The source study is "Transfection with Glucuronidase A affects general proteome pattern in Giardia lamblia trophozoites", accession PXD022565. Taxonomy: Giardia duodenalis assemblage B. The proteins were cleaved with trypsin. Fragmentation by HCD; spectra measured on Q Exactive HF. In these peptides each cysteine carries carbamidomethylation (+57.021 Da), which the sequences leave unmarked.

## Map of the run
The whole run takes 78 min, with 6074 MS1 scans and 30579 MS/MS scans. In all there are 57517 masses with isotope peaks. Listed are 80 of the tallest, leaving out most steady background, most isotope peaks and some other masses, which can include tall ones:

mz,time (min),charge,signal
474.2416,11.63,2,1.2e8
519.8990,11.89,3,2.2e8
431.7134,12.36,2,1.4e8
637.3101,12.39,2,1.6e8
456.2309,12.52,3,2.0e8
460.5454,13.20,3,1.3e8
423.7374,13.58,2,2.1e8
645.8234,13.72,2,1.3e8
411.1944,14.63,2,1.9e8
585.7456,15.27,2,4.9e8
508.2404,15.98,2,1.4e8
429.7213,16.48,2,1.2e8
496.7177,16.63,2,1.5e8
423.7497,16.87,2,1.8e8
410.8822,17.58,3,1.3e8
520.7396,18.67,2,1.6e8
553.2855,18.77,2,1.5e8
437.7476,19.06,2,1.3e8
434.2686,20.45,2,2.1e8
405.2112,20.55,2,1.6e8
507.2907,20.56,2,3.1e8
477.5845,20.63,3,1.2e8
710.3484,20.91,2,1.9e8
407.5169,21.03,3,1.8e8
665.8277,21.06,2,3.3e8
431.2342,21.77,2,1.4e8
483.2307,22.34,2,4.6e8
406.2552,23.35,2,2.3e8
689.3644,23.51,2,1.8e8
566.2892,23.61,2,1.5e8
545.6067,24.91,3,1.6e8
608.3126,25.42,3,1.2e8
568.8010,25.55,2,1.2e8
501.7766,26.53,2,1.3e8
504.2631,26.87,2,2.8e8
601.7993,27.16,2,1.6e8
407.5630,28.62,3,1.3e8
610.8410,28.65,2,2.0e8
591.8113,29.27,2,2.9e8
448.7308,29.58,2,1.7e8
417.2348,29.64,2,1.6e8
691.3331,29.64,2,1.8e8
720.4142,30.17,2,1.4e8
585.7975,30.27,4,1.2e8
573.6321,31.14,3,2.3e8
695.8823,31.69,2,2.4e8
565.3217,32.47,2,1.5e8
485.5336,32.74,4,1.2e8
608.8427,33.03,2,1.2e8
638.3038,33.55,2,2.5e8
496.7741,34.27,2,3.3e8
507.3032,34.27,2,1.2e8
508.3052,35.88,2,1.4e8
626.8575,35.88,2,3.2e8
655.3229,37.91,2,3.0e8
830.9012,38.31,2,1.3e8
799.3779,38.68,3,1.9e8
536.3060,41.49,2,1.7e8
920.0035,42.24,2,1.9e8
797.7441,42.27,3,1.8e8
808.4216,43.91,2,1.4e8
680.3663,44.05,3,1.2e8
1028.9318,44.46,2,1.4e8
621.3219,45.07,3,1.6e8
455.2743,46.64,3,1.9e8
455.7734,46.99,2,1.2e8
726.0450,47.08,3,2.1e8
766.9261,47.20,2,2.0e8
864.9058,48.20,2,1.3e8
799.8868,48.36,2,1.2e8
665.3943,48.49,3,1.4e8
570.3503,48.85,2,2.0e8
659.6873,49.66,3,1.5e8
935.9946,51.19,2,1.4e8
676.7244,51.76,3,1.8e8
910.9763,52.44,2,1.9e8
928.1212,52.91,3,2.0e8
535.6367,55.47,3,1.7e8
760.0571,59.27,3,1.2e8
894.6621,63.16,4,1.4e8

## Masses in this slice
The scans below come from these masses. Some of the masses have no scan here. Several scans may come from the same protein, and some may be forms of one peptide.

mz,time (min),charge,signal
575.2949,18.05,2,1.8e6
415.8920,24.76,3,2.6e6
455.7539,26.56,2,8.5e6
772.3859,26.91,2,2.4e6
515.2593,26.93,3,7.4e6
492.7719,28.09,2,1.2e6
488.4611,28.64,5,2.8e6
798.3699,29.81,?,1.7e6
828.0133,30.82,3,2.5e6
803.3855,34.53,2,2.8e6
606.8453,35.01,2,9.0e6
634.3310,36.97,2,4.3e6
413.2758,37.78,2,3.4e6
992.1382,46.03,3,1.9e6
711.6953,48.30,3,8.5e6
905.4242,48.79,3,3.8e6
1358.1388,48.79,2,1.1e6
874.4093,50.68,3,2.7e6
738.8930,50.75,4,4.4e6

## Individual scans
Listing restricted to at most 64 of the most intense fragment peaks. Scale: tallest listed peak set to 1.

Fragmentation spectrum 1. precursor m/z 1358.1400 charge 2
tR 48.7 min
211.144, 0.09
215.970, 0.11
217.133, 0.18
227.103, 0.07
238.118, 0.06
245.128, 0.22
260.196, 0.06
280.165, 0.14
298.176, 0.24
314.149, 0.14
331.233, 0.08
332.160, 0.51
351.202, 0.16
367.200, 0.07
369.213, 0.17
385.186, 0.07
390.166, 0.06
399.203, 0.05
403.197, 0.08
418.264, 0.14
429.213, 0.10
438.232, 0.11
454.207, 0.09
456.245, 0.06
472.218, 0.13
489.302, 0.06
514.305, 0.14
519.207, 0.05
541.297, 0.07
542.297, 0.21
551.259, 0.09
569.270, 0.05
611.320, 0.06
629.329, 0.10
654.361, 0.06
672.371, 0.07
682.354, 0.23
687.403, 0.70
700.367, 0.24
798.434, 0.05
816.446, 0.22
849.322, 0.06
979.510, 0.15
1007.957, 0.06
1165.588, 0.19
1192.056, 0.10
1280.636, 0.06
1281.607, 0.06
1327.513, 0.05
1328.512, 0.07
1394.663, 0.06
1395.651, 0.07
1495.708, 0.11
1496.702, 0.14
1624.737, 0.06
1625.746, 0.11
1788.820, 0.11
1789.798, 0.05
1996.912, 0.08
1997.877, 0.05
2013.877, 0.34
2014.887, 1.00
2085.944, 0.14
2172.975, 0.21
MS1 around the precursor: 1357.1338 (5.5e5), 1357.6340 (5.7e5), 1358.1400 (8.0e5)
Best candidate: PFSPISAPEYETN(deam)DWYEPTASALK with an M+1 precursor, probability 0.90
Assigned peaks:
  211.14 int(PI)
  217.13 a2
  227.10 int(PE)
  245.13 b2
  260.20 y2
  280.17 int(SPI-H2O)
  298.18 int(SPI)
  314.15 b3-H2O
  331.23 y3
  332.16 b3
  369.21 int(PISA)
  390.17 int(PEY)
  418.26 y4
  429.21 b4
  489.30 y5
  514.31 a5
  519.21 int(PEYE)
  541.30 int(PTASAL)
  542.30 b5
  611.32 b6-H2O
  629.33 b6
  672.37 a7
  682.35 b7-H2O
  687.40 y7
  700.37 b7
  798.43 y8-H2O
  816.45 y8
  979.51 y9
  1007.96 y17++
  1165.59 y10
  1192.06 y21++
  1395.65 y12
  1496.70 y13
  1625.75 y14
  1788.82 y15
  1997.88 y17-NH3
  2014.89 y17
  2085.94 y18
  2172.98 y19

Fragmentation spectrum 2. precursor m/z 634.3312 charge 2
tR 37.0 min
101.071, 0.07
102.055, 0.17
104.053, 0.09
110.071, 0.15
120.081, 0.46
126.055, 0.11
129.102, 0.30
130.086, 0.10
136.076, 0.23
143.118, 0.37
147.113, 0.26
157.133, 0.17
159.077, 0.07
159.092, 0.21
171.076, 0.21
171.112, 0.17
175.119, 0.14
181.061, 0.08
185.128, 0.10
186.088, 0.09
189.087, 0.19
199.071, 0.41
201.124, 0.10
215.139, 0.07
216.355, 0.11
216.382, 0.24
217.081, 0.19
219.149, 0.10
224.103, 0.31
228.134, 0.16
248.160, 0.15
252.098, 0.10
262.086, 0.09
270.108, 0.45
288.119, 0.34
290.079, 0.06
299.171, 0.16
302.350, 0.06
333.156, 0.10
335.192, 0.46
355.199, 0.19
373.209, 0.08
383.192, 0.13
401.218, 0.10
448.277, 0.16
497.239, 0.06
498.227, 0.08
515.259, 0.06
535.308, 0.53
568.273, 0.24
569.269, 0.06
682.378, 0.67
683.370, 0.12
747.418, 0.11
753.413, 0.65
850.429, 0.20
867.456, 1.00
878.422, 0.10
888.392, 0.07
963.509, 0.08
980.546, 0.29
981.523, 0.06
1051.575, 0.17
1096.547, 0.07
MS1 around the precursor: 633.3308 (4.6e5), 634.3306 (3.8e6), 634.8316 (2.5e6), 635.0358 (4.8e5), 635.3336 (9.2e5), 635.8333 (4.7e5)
Best candidate: ESALNAFSLSTK, probability 0.99
Assigned peaks:
  102.06 a1
  120.08 imm. F
  129.10 y1-H2O
  130.09 y1-NH3
  147.11 y1
  157.13 int(AL-CO)
  159.08 int(SA)
  185.13 int(AL)
  186.09 int(NA)
  189.09 a2
  199.07 b2-H2O
  201.12 int(SL)
  217.08 b2
  228.13 int(LN)
  248.16 y2
  270.11 b3-H2O
  288.12 b3
  299.17 int(ALN)
  333.16 int(NAF)
  335.19 y3
  383.19 b4-H2O
  448.28 y4
  497.24 b5-H2O
  535.31 y5
  568.27 b6-H2O
  682.38 y6
  753.41 y7
  850.43 y8-NH3
  867.46 y8
  963.51 y9-NH3
  980.55 y9
  1051.58 y10

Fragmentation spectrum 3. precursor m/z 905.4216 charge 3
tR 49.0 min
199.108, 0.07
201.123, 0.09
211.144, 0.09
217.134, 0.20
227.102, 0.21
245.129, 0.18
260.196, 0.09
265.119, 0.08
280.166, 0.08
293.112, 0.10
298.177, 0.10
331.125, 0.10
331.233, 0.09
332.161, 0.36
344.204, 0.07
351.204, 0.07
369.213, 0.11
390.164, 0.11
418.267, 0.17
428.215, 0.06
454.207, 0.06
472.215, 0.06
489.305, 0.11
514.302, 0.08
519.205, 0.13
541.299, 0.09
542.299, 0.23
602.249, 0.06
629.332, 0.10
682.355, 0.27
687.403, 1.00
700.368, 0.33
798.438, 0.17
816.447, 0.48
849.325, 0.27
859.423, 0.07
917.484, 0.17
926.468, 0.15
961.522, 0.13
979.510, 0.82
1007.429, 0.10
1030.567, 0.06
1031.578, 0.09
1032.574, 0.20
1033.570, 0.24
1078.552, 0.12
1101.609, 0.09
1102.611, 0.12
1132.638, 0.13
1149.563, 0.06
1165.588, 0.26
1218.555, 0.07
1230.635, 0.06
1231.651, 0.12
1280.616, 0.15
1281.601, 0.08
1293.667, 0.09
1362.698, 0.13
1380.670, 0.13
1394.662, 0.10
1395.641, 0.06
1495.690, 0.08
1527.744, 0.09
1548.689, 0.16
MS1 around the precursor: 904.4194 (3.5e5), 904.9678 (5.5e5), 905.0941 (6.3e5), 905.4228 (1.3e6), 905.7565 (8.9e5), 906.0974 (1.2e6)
Best candidate: PFSPISAPEYETNDWYEPTASALK with an M+1 precursor, probability 0.50; or PFSPISAPEYETN(deam)DWYEPTASALK, probability 0.40
The 1 Da shift has two readings: isotope or deamidation.
Assigned peaks for the first candidate:
  199.11 int(PT)
  201.12 y4-NH3++
  211.14 int(PI)
  217.13 a2
  227.10 int(PE)
  245.13 b2
  260.20 y2
  265.12 int(EY-CO)
  280.17 int(SPI-H2O)
  293.11 int(EY)
  298.18 int(SPI)
  331.13 int(TND)
  331.23 y3
  332.16 b3
  344.20 y7++
  369.21 int(PISA)
  390.16 int(PEY)
  418.27 y4
  428.22 int(PTASA)
  489.31 y5
  514.30 a5
  519.21 int(PEYE)
  541.30 int(PTASAL)
  542.30 b5
  629.33 b6
  682.36 b7-H2O
  687.40 y7
  700.37 b7
  798.44 y8-H2O
  816.45 y8
  926.47 b9
  979.51 y9
  1165.59 y10
  1218.56 b11
  1280.62 y11
  1394.66 y12
  1495.69 y13
  1548.69 b14

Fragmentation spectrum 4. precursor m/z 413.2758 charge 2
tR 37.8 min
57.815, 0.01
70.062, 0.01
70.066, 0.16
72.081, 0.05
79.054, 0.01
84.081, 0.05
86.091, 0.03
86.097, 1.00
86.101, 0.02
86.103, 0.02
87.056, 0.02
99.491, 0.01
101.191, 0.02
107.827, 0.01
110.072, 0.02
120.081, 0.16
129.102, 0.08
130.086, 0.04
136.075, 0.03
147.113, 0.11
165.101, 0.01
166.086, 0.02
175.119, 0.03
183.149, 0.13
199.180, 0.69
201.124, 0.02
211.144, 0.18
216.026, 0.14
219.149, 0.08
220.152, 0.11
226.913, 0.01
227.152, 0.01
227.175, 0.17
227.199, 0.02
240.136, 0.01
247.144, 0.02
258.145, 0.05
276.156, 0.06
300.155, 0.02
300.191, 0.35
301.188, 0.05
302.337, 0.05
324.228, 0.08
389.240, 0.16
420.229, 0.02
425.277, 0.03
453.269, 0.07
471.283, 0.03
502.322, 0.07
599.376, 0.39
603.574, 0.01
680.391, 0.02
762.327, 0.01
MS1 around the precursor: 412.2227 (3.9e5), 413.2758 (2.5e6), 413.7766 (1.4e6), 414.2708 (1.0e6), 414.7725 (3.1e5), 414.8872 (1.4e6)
Best candidate: LLPLLEK, probability 0.99
Assigned peaks:
  70.07 imm. P
  84.08 imm. K-NH3
  86.10 imm. L/I
  129.10 y1-H2O
  130.09 y1-NH3
  147.11 y1
  183.15 int(LP-CO)
  199.18 a2
  211.14 int(LP)
  227.18 b2
  258.15 y2-H2O
  276.16 y2
  300.19 y5++
  324.23 b3
  389.24 y3
  453.27 int(PLLE)
  502.32 y4
  599.38 y5

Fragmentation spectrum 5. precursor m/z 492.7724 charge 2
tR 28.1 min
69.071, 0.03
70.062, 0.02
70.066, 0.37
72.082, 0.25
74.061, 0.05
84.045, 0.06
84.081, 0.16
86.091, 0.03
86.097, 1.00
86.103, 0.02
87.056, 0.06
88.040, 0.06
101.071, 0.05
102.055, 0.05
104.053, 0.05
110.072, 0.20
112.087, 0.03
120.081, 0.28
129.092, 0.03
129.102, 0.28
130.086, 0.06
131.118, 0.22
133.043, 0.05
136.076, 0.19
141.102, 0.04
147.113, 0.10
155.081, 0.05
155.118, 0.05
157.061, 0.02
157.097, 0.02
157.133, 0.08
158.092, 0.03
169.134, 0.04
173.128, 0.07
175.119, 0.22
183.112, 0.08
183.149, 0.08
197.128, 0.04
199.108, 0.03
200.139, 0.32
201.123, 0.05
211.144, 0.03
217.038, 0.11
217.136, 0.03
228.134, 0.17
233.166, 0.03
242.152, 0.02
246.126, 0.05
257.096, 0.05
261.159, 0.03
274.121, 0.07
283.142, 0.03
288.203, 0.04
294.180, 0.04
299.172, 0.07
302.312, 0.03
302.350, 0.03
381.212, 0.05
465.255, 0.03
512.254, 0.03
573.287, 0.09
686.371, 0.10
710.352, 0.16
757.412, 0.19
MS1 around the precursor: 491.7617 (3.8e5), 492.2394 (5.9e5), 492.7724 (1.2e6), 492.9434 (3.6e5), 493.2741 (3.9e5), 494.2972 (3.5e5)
Best candidate: NLALNFHR, probability 0.98
Assigned peaks:
  86.10 imm. L/I
  87.06 a1
  110.07 imm. H
  112.09 imm. R-NH3
  120.08 imm. F
  158.09 y1-NH3
  175.12 y1
  200.14 a2
  228.13 b2
  299.17 b3
  573.29 y4
  686.37 y5
  757.41 y6

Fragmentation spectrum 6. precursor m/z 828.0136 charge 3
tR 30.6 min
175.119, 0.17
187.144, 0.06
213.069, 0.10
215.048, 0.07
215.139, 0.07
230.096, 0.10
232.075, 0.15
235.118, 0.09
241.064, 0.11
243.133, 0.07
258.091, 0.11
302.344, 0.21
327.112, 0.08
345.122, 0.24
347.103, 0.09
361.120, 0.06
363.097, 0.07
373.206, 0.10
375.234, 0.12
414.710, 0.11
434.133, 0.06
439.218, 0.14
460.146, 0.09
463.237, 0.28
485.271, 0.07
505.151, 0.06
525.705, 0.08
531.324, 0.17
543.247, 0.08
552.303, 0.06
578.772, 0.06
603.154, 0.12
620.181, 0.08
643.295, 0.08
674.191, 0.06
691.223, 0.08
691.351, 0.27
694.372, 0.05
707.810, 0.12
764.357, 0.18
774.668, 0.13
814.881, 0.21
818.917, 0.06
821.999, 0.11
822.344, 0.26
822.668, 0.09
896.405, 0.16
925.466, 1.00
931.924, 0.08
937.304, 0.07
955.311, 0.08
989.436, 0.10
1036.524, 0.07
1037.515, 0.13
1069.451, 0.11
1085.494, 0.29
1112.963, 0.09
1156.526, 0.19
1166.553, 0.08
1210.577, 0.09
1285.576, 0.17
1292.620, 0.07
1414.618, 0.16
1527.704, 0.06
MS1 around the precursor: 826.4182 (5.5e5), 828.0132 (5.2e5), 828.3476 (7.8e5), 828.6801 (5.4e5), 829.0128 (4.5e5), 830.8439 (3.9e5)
Best candidate: CPSCDAYTLEEACPHCGVVTR, probability 0.99
Assigned peaks:
  175.12 y1
  187.14 int(TL-CO)
  215.14 int(TL)
  230.10 a2
  235.12 int(PH)
  243.13 int(LE)
  258.09 b2
  327.11 b3-H2O
  345.12 b3
  347.10 int(CDA)
  363.10 int(SCD)
  375.23 y3
  414.71 y7++
  434.13 int(SCDA)
  460.15 int(PSCD)
  463.24 y8++
  505.15 b4
  531.32 y5
  543.25 y9++
  578.77 y10++
  620.18 b5
  643.30 y11++
  691.22 b6
  691.35 y6
  707.81 y12++
  764.36 y13++
  774.67 y20+++
  814.88 y14++
  822.00 p-H2O+++
  822.34 p-NH3+++
  896.41 y15++
  925.47 y8
  931.92 y16++
  937.30 b8-H2O
  955.31 b8
  989.44 y17++
  1069.45 y18++
  1085.49 y9
  1112.96 y19++
  1156.53 y10
  1285.58 y11
  1414.62 y12
  1527.70 y13
Likely co-fragmented peptide: ACEQEGDGLAAIYEK, 2+, precursor 827.37. Ions: b2 232.08, b3 361.12, y3 439.22, y4 552.30, y6 694.37, y10 1036.52

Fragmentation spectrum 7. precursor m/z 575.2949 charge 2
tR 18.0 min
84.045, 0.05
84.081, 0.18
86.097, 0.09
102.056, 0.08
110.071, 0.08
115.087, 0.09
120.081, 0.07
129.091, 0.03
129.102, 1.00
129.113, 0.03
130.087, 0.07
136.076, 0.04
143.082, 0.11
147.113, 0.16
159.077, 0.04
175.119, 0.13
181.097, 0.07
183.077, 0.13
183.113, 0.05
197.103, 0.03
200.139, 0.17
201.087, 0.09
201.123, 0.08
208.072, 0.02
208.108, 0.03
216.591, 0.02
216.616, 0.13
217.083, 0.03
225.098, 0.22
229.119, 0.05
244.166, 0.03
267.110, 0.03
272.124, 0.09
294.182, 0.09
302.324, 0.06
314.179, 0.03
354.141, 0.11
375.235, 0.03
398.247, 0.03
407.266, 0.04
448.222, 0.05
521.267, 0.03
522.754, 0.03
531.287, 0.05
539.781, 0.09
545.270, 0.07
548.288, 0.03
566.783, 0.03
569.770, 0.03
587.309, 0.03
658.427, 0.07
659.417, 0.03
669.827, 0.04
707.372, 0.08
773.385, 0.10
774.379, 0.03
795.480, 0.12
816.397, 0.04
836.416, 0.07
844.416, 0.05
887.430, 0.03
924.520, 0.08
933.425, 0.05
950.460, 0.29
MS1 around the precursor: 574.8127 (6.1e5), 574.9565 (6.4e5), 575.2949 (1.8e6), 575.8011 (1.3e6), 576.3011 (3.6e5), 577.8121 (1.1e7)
Best candidate: AKNEGNELFK, probability 0.90
Assigned peaks:
  84.05 imm. E-H2O
  84.08 imm. K-NH3
  86.10 imm. L/I
  102.06 imm. E
  120.08 imm. F
  129.10 y1-H2O
  130.09 y1-NH3
  147.11 y1
  183.11 b2-NH3
  200.14 b2
  294.18 y2
  314.18 b3
  407.27 y3
  539.78 y9++
  566.78 p-NH3++
  707.37 y6
  836.42 y7
  933.43 y8-NH3
  950.46 y8
Likely co-fragmented peptide: AAELSLNHATGHASSTR, 3+, precursor 574.96. Ions: b2 143.08, y1 175.12, b3 272.12, y5 521.27, y8 816.40, y9 887.43

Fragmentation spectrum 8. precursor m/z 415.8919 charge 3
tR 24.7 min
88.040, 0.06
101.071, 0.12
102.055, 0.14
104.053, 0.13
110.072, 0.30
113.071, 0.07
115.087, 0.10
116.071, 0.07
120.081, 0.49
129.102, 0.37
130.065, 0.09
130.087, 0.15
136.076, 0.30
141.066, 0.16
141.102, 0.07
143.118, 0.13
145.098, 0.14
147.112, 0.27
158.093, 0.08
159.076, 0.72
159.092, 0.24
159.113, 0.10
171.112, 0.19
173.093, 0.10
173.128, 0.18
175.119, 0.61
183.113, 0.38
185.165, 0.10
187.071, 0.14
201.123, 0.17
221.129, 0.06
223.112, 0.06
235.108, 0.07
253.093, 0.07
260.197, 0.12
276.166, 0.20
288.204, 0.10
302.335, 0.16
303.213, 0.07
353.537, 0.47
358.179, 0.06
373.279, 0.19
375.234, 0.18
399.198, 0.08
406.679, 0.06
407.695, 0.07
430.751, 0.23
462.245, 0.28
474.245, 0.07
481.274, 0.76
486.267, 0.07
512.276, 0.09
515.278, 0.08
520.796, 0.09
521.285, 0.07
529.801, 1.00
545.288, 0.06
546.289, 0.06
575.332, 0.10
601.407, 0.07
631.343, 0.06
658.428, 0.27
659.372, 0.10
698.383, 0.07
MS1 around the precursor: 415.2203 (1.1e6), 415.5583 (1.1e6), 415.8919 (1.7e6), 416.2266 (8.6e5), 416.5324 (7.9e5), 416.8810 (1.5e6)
Best candidate: DAPTTIRDSLR with an M+1 precursor, probability 0.90
Assigned peaks:
  88.04 a1
  158.09 y1-NH3
  159.08 a2
  175.12 y1
  187.07 b2
  288.20 y2
  353.54 y9+++
  375.23 y3
  430.75 y7++
  481.27 y8++
  486.27 int(TIRD)
  520.80 y9-H2O++
  521.29 y9-NH3++
  529.80 y9++

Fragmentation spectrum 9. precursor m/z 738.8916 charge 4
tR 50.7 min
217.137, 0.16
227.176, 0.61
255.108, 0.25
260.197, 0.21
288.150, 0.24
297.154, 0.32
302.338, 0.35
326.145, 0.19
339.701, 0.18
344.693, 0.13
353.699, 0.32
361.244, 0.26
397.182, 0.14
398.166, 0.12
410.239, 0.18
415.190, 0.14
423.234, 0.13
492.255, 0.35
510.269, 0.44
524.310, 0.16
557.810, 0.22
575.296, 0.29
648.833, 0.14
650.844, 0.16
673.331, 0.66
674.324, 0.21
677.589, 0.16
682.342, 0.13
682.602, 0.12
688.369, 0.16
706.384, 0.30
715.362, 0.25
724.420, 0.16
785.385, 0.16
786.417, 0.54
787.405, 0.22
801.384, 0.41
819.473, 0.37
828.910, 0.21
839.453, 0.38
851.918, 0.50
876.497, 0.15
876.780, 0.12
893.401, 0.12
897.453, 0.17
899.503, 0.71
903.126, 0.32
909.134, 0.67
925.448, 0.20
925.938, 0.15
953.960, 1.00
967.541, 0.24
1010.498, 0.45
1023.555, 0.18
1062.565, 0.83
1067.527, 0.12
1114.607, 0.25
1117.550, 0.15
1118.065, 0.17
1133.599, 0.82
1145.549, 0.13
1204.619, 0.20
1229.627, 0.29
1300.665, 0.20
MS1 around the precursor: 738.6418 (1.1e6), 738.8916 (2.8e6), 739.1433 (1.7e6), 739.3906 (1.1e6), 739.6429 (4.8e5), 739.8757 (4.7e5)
Best candidate: IIPVGTHTLIGFTGDEADFKDSLYTLK with an M+1 precursor, probability 0.99
Assigned peaks:
  227.18 b2
  260.20 y2
  361.24 y3
  397.18 int(GTHT)
  410.24 b8++
  492.26 int(PVGTH)
  524.31 y4
  557.81 y9++
  650.84 y11++
  715.36 y12++
  724.42 y6
  801.38 y14++
  819.47 b8
  839.45 y7
  851.92 y15++
  876.78 y24+++
  909.13 y25+++
  925.45 y16++
  953.96 y17++
  967.54 y8
  1010.50 y18++
  1114.61 y9
  1117.55 y20++
  1229.63 y10
  1300.67 y11

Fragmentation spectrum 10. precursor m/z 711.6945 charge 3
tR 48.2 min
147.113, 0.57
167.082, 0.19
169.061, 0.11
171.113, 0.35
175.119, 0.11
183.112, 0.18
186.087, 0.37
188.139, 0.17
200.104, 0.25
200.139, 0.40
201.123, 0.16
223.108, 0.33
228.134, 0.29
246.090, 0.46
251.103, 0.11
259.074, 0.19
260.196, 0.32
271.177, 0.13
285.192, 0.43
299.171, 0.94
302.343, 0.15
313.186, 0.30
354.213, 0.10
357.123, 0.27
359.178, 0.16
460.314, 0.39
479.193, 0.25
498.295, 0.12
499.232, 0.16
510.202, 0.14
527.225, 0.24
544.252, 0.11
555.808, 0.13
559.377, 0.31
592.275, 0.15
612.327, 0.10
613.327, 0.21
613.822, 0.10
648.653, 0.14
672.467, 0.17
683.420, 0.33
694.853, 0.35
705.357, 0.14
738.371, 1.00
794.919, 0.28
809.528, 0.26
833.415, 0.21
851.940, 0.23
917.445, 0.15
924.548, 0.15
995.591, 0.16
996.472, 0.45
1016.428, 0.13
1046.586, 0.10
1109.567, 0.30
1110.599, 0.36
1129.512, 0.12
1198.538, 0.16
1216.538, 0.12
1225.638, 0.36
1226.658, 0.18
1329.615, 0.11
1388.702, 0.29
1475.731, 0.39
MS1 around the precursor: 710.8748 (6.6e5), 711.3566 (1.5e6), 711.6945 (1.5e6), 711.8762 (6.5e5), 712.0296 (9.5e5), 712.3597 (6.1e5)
Best candidate: LGQMNLSYDDADHIVSLIK with an M+1 precursor, probability 0.99
Assigned peaks:
  147.11 y1
  171.11 b2
  183.11 int(LS-H2O)
  186.09 int(GQ)
  200.14 int(NL-CO)
  201.12 int(LS)
  223.11 int(SY-CO)
  228.13 int(NL)
  246.09 int(MN)
  251.10 int(SY)
  260.20 y2
  271.18 a3
  299.17 b3
  460.31 y4
  498.30 y9++
  527.23 b5-NH3
  544.25 b5
  555.81 y10++
  559.38 y5
  613.33 y11++
  672.47 y6
  694.85 y12++
  705.36 p-H2O+++
  738.37 y13++
  794.92 y14++
  809.53 y7
  851.94 y15++
  917.45 y16++
  924.55 y8
  995.59 y9
  1110.60 y10
  1225.64 y11
  1388.70 y12
  1475.73 y13

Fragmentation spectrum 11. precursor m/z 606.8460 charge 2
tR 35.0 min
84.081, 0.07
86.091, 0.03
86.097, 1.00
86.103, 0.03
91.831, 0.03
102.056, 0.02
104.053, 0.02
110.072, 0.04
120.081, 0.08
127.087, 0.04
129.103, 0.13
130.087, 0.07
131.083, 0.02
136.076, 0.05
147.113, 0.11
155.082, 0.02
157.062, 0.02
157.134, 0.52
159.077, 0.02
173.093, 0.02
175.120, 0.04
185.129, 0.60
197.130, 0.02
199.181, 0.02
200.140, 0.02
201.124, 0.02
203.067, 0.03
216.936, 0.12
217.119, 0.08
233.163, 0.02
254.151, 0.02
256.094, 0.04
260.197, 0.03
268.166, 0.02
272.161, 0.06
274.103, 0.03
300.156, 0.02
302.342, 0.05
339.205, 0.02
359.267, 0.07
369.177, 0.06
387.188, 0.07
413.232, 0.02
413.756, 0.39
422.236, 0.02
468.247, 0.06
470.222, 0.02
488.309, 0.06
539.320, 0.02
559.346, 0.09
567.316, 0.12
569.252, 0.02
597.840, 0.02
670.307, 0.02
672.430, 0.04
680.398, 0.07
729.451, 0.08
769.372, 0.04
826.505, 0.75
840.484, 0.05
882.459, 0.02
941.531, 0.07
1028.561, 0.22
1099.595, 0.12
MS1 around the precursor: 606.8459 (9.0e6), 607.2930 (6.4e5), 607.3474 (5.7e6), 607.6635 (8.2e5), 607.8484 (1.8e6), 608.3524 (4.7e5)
Best candidate: IASDPGLAEVIK, probability 0.99
Assigned peaks:
  84.08 imm. K-NH3
  86.10 imm. L/I
  102.06 imm. E
  127.09 int(PG-CO)
  129.10 y1-H2O
  130.09 y1-NH3
  131.08 int(AS-CO)
  147.11 y1
  155.08 int(PG)
  157.13 a2
  159.08 int(AS)
  185.13 b2
  203.07 int(SD)
  254.15 b3-H2O
  256.09 int(ASD-H2O)
  260.20 y2
  268.17 int(PGL)
  272.16 b3
  274.10 int(ASD)
  300.16 int(AEV)
  339.21 int(PGLA)
  359.27 y3
  369.18 b4-H2O
  387.19 b4
  413.76 y8++
  468.25 int(PGLAE)
  488.31 y4
  559.35 y5
  567.32 int(PGLAEV)
  597.84 p-H2O++
  672.43 y6
  729.45 y7
  826.51 y8
  941.53 y9
  1028.56 y10
  1099.60 y11

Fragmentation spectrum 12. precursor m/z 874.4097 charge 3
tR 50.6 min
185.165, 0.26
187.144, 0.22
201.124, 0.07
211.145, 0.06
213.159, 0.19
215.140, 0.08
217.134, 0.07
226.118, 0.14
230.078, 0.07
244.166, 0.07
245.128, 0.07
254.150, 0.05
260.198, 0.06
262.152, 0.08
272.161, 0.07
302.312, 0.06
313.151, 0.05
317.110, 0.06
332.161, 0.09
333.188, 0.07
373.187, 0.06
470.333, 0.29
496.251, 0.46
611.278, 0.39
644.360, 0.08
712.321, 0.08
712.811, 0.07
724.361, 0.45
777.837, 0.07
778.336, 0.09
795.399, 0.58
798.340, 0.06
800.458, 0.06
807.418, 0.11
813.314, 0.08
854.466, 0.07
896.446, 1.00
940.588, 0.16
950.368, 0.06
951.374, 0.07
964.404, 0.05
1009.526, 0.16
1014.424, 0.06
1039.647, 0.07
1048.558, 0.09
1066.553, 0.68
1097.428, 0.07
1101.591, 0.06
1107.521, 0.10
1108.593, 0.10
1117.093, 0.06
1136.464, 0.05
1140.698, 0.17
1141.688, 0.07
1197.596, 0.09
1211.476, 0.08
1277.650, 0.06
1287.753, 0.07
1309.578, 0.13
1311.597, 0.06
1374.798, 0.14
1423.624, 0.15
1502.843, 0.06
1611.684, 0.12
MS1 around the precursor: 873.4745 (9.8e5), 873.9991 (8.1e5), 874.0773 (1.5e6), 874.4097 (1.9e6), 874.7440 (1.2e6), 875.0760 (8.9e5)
Best candidate: VLFFHYGNESDNMGLTALDYASR with an M+1 precursor, probability 0.99
Assigned peaks:
  185.17 a2
  187.14 int(LT-CO)
  213.16 b2
  215.14 int(LT)
  230.08 int(DN)
  254.15 int(GLT-H2O)
  262.15 y2
  272.16 int(GLT)
  317.11 int(SDN)
  333.19 y3
  496.25 y4
  611.28 y5
  644.36 b5
  712.32 b12++
  724.36 y6
  777.84 b13++
  778.34 b13++ isotope
  795.40 y7
  807.42 b6
  896.45 y8
  1009.53 y9
  1066.55 y10
  1107.52 b9
  1197.60 y11
  1309.58 b11
  1423.62 b12
  1611.68 b14

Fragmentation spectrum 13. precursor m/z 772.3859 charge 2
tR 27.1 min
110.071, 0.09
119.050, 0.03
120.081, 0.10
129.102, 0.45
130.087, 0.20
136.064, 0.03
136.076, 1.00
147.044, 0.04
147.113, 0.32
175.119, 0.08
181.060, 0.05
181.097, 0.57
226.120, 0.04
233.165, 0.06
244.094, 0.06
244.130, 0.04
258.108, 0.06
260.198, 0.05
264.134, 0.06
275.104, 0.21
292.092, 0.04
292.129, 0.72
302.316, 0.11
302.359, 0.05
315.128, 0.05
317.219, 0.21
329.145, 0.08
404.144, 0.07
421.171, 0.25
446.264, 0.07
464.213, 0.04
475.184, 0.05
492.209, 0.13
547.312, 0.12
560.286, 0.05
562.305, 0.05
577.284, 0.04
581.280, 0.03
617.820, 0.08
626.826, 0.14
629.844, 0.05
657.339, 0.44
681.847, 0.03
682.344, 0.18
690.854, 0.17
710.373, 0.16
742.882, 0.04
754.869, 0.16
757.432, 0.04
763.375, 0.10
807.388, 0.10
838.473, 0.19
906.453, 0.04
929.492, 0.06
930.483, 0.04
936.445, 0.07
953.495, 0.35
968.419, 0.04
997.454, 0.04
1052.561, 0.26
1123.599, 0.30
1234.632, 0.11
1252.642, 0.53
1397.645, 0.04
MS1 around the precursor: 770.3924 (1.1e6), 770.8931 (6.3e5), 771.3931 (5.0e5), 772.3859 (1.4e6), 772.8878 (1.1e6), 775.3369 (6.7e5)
Best candidate: YQEAVDKYTEGLK, probability 0.99
Assigned peaks:
  129.10 y1-H2O
  130.09 y1-NH3
  136.08 imm. Y
  147.11 y1
  244.13 int(DK)
  258.11 int(QE)
  260.20 y2
  264.13 a2
  275.10 b2-NH3
  292.13 b2
  317.22 y3
  329.15 int(QEA)
  404.14 b3-NH3
  421.17 b3
  446.26 y4
  464.21 a4
  475.18 b4-NH3
  492.21 b4
  547.31 y5
  562.31 y10++
  617.82 y11-H2O++
  626.83 y11++
  681.85 y12-H2O++
  682.34 y12-NH3++
  690.85 y12++
  710.37 y6
  763.38 p-H2O++
  838.47 y7
  953.50 y8
  997.45 b8
  1052.56 y9
  1123.60 y10
  1234.63 y11-H2O
  1252.64 y11
  1397.65 b12

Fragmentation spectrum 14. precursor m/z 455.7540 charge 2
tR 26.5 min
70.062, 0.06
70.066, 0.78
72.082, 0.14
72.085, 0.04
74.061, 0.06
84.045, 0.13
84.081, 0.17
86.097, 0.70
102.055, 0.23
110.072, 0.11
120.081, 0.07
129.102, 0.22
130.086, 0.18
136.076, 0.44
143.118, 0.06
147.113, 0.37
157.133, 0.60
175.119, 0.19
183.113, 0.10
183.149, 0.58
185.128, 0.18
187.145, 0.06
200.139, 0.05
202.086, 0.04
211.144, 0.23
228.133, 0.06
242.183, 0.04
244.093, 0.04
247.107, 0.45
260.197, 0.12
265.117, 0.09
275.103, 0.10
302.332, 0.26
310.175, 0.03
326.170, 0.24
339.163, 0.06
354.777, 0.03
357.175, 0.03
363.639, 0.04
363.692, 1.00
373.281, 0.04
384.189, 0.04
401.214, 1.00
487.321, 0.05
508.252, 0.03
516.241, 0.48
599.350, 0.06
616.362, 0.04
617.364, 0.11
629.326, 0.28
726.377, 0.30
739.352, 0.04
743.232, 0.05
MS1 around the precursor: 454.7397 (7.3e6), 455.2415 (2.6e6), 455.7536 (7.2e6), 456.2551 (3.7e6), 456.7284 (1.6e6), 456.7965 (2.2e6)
Best candidate: ALPLDPER, probability 0.99
Assigned peaks:
  70.07 imm. P
  84.05 imm. E-H2O
  86.10 imm. L/I
  102.06 imm. E
  157.13 a2
  175.12 y1
  183.15 int(LP-CO)
  185.13 b2
  211.14 int(LP)
  326.17 int(PLD)
  363.69 y6++
  384.19 y3-NH3
  401.21 y3
  516.24 y4
  629.33 y5
  726.38 y6

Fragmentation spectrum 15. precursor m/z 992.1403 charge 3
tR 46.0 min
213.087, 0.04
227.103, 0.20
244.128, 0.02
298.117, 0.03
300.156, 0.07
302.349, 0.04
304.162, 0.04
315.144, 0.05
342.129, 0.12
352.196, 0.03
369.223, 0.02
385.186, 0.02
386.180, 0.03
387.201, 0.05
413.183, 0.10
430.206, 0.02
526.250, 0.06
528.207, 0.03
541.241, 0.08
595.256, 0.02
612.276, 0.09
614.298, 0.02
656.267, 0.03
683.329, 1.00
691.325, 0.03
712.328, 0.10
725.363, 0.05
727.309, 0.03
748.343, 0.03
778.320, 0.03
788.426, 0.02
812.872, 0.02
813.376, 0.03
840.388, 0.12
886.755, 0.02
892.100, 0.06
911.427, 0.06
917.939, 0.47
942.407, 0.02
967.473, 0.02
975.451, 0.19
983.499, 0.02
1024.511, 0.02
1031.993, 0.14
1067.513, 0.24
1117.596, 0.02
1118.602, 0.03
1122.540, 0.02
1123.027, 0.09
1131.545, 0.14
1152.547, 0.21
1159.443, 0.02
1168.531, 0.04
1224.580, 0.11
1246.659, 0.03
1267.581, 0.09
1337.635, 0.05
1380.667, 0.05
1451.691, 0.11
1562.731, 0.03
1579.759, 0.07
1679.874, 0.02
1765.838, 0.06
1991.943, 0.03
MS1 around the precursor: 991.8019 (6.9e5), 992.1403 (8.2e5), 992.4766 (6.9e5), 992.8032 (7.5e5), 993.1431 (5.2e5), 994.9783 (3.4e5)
Best candidate: ALDPEWQAIDPIENGRPCIDPGCPPR with an M+1 precursor, probability 0.99
Assigned peaks:
  213.09 int(DP)
  227.10 int(PE)
  300.16 b3
  315.14 int(WQ)
  342.13 int(DPE)
  352.20 y3-NH3
  369.22 y3
  386.18 int(WQA)
  413.18 int(PEW)
  526.25 b5
  528.21 int(DPEW)
  541.24 int(PEWQ)
  612.28 int(PEWQA)
  683.33 y6
  691.33 y12++
  712.33 b6
  725.36 int(PEWQAI)
  748.34 y13++
  812.87 y14++
  813.38 y14++ isotope
  840.39 b7
  911.43 b8
  917.94 y16++
  975.45 y17++
  1024.51 b9
  1031.99 b18++
  1067.51 y19++
  1122.54 y20-H2O++
  1123.03 y20-NH3++
  1131.55 y20++
  1168.53 y10
  1224.58 y21++
  1337.64 y23++
  1451.69 y25++

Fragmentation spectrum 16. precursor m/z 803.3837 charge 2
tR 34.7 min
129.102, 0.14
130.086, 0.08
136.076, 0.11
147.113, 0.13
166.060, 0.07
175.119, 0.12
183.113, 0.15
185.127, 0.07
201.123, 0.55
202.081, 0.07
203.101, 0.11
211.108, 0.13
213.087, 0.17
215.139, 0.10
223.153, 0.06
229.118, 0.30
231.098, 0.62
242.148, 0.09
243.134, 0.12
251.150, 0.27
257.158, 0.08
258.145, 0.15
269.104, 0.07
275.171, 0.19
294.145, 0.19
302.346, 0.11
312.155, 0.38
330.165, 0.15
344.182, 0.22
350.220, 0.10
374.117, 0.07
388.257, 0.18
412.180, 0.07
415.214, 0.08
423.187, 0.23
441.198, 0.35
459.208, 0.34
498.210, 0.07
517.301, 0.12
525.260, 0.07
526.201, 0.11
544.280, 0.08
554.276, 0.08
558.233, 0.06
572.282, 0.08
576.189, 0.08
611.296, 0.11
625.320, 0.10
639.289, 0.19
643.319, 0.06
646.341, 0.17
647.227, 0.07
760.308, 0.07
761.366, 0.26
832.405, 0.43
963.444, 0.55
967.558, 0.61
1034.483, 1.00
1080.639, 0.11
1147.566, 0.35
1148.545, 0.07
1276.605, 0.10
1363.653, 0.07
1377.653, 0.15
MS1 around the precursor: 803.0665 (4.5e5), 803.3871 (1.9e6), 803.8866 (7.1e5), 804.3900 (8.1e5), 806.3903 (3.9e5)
Best candidate: EVTEIAMADEEIQK, probability 0.99
Assigned peaks:
  129.10 y1-H2O
  130.09 y1-NH3
  147.11 y1
  185.13 int(IA)
  201.12 a2
  203.10 int(TE-CO)
  211.11 b2-H2O
  213.09 int(TE-H2O)
  215.14 int(EI-CO)
  229.12 b2
  231.10 int(TE)
  242.15 int(IQ)
  243.13 int(EI)
  257.16 y2-H2O
  258.15 y2-NH3
  275.17 y2
  312.16 b3-H2O
  330.17 b3
  344.18 int(TEI)
  374.12 int(DEE)
  388.26 y3
  441.20 b4-H2O
  459.21 b4
  517.30 y4
  554.28 b5-H2O
  625.32 b6-H2O
  646.34 y5
  761.37 y6
  832.41 y7
  963.44 y8
  1034.48 y9
  1147.57 y10
  1276.61 y11
  1377.65 y12

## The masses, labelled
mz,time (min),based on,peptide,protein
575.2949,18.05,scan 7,AKNEGNELFK,Stress-induced-phosphoprotein 1/ putative TPR repeat family protein (A0A132P0E7)
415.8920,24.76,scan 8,DAPTTIRDSLR with an M+1 precursor,-
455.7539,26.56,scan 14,ALPLDPER,Stress-induced-phosphoprotein 1/ putative TPR repeat family protein (A0A132P0E7)
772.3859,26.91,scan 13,YQEAVDKYTEGLK,Stress-induced-phosphoprotein 1/ putative TPR repeat family protein (A0A132P0E7)
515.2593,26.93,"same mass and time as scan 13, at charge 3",YQEAVDKYTEGLK,Stress-induced-phosphoprotein 1/ putative TPR repeat family protein (A0A132P0E7)
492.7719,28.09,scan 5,NLALNFHR,"6-phosphogluconate dehydrogenase, decarboxylating (A0A132NYX2)"
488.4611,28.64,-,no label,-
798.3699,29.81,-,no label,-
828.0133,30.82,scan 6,CPSCDAYTLEEACPHCGVVTR,-
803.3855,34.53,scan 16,EVTEIAMADEEIQK,Stress-induced-phosphoprotein 1/ putative TPR repeat family protein (A0A132P0E7)
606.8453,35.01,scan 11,IASDPGLAEVIK,Stress-induced-phosphoprotein 1/ putative TPR repeat family protein (A0A132P0E7)
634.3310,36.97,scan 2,ESALNAFSLSTK,-
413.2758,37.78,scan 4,LLPLLEK,"6-phosphogluconate dehydrogenase, decarboxylating (A0A132NYX2)"
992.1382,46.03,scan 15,ALDPEWQAIDPIENGRPCIDPGCPPR with an M+1 precursor,-
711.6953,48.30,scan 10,LGQMNLSYDDADHIVSLIK with an M+1 precursor,Stress-induced-phosphoprotein 1/ putative TPR repeat family protein (A0A132P0E7)
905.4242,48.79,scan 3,PFSPISAPEYETNDWYEPTASALK with an M+1 precursor (uncertain),-
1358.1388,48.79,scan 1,PFSPISAPEYETN(deam)DWYEPTASALK with an M+1 precursor,-
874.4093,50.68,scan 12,VLFFHYGNESDNMGLTALDYASR with an M+1 precursor,-
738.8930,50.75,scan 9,IIPVGTHTLIGFTGDEADFKDSLYTLK with an M+1 precursor,-

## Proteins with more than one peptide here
- Scans 4 and 5: 2 peptides of 6-phosphogluconate dehydrogenase, decarboxylating (QR46_0715, A0A132NYX2). These scans cover residues 14-21 and 150-156 of its 471 residues.
- Scans 7, 10, 11, 13, 14 and 16: 6 peptides of Stress-induced-phosphoprotein 1/ putative TPR repeat family protein (QR46_0123, A0A132P0E7). These scans cover residues 380-389, 393-413, 443-461 and 528-553 of its 588 residues.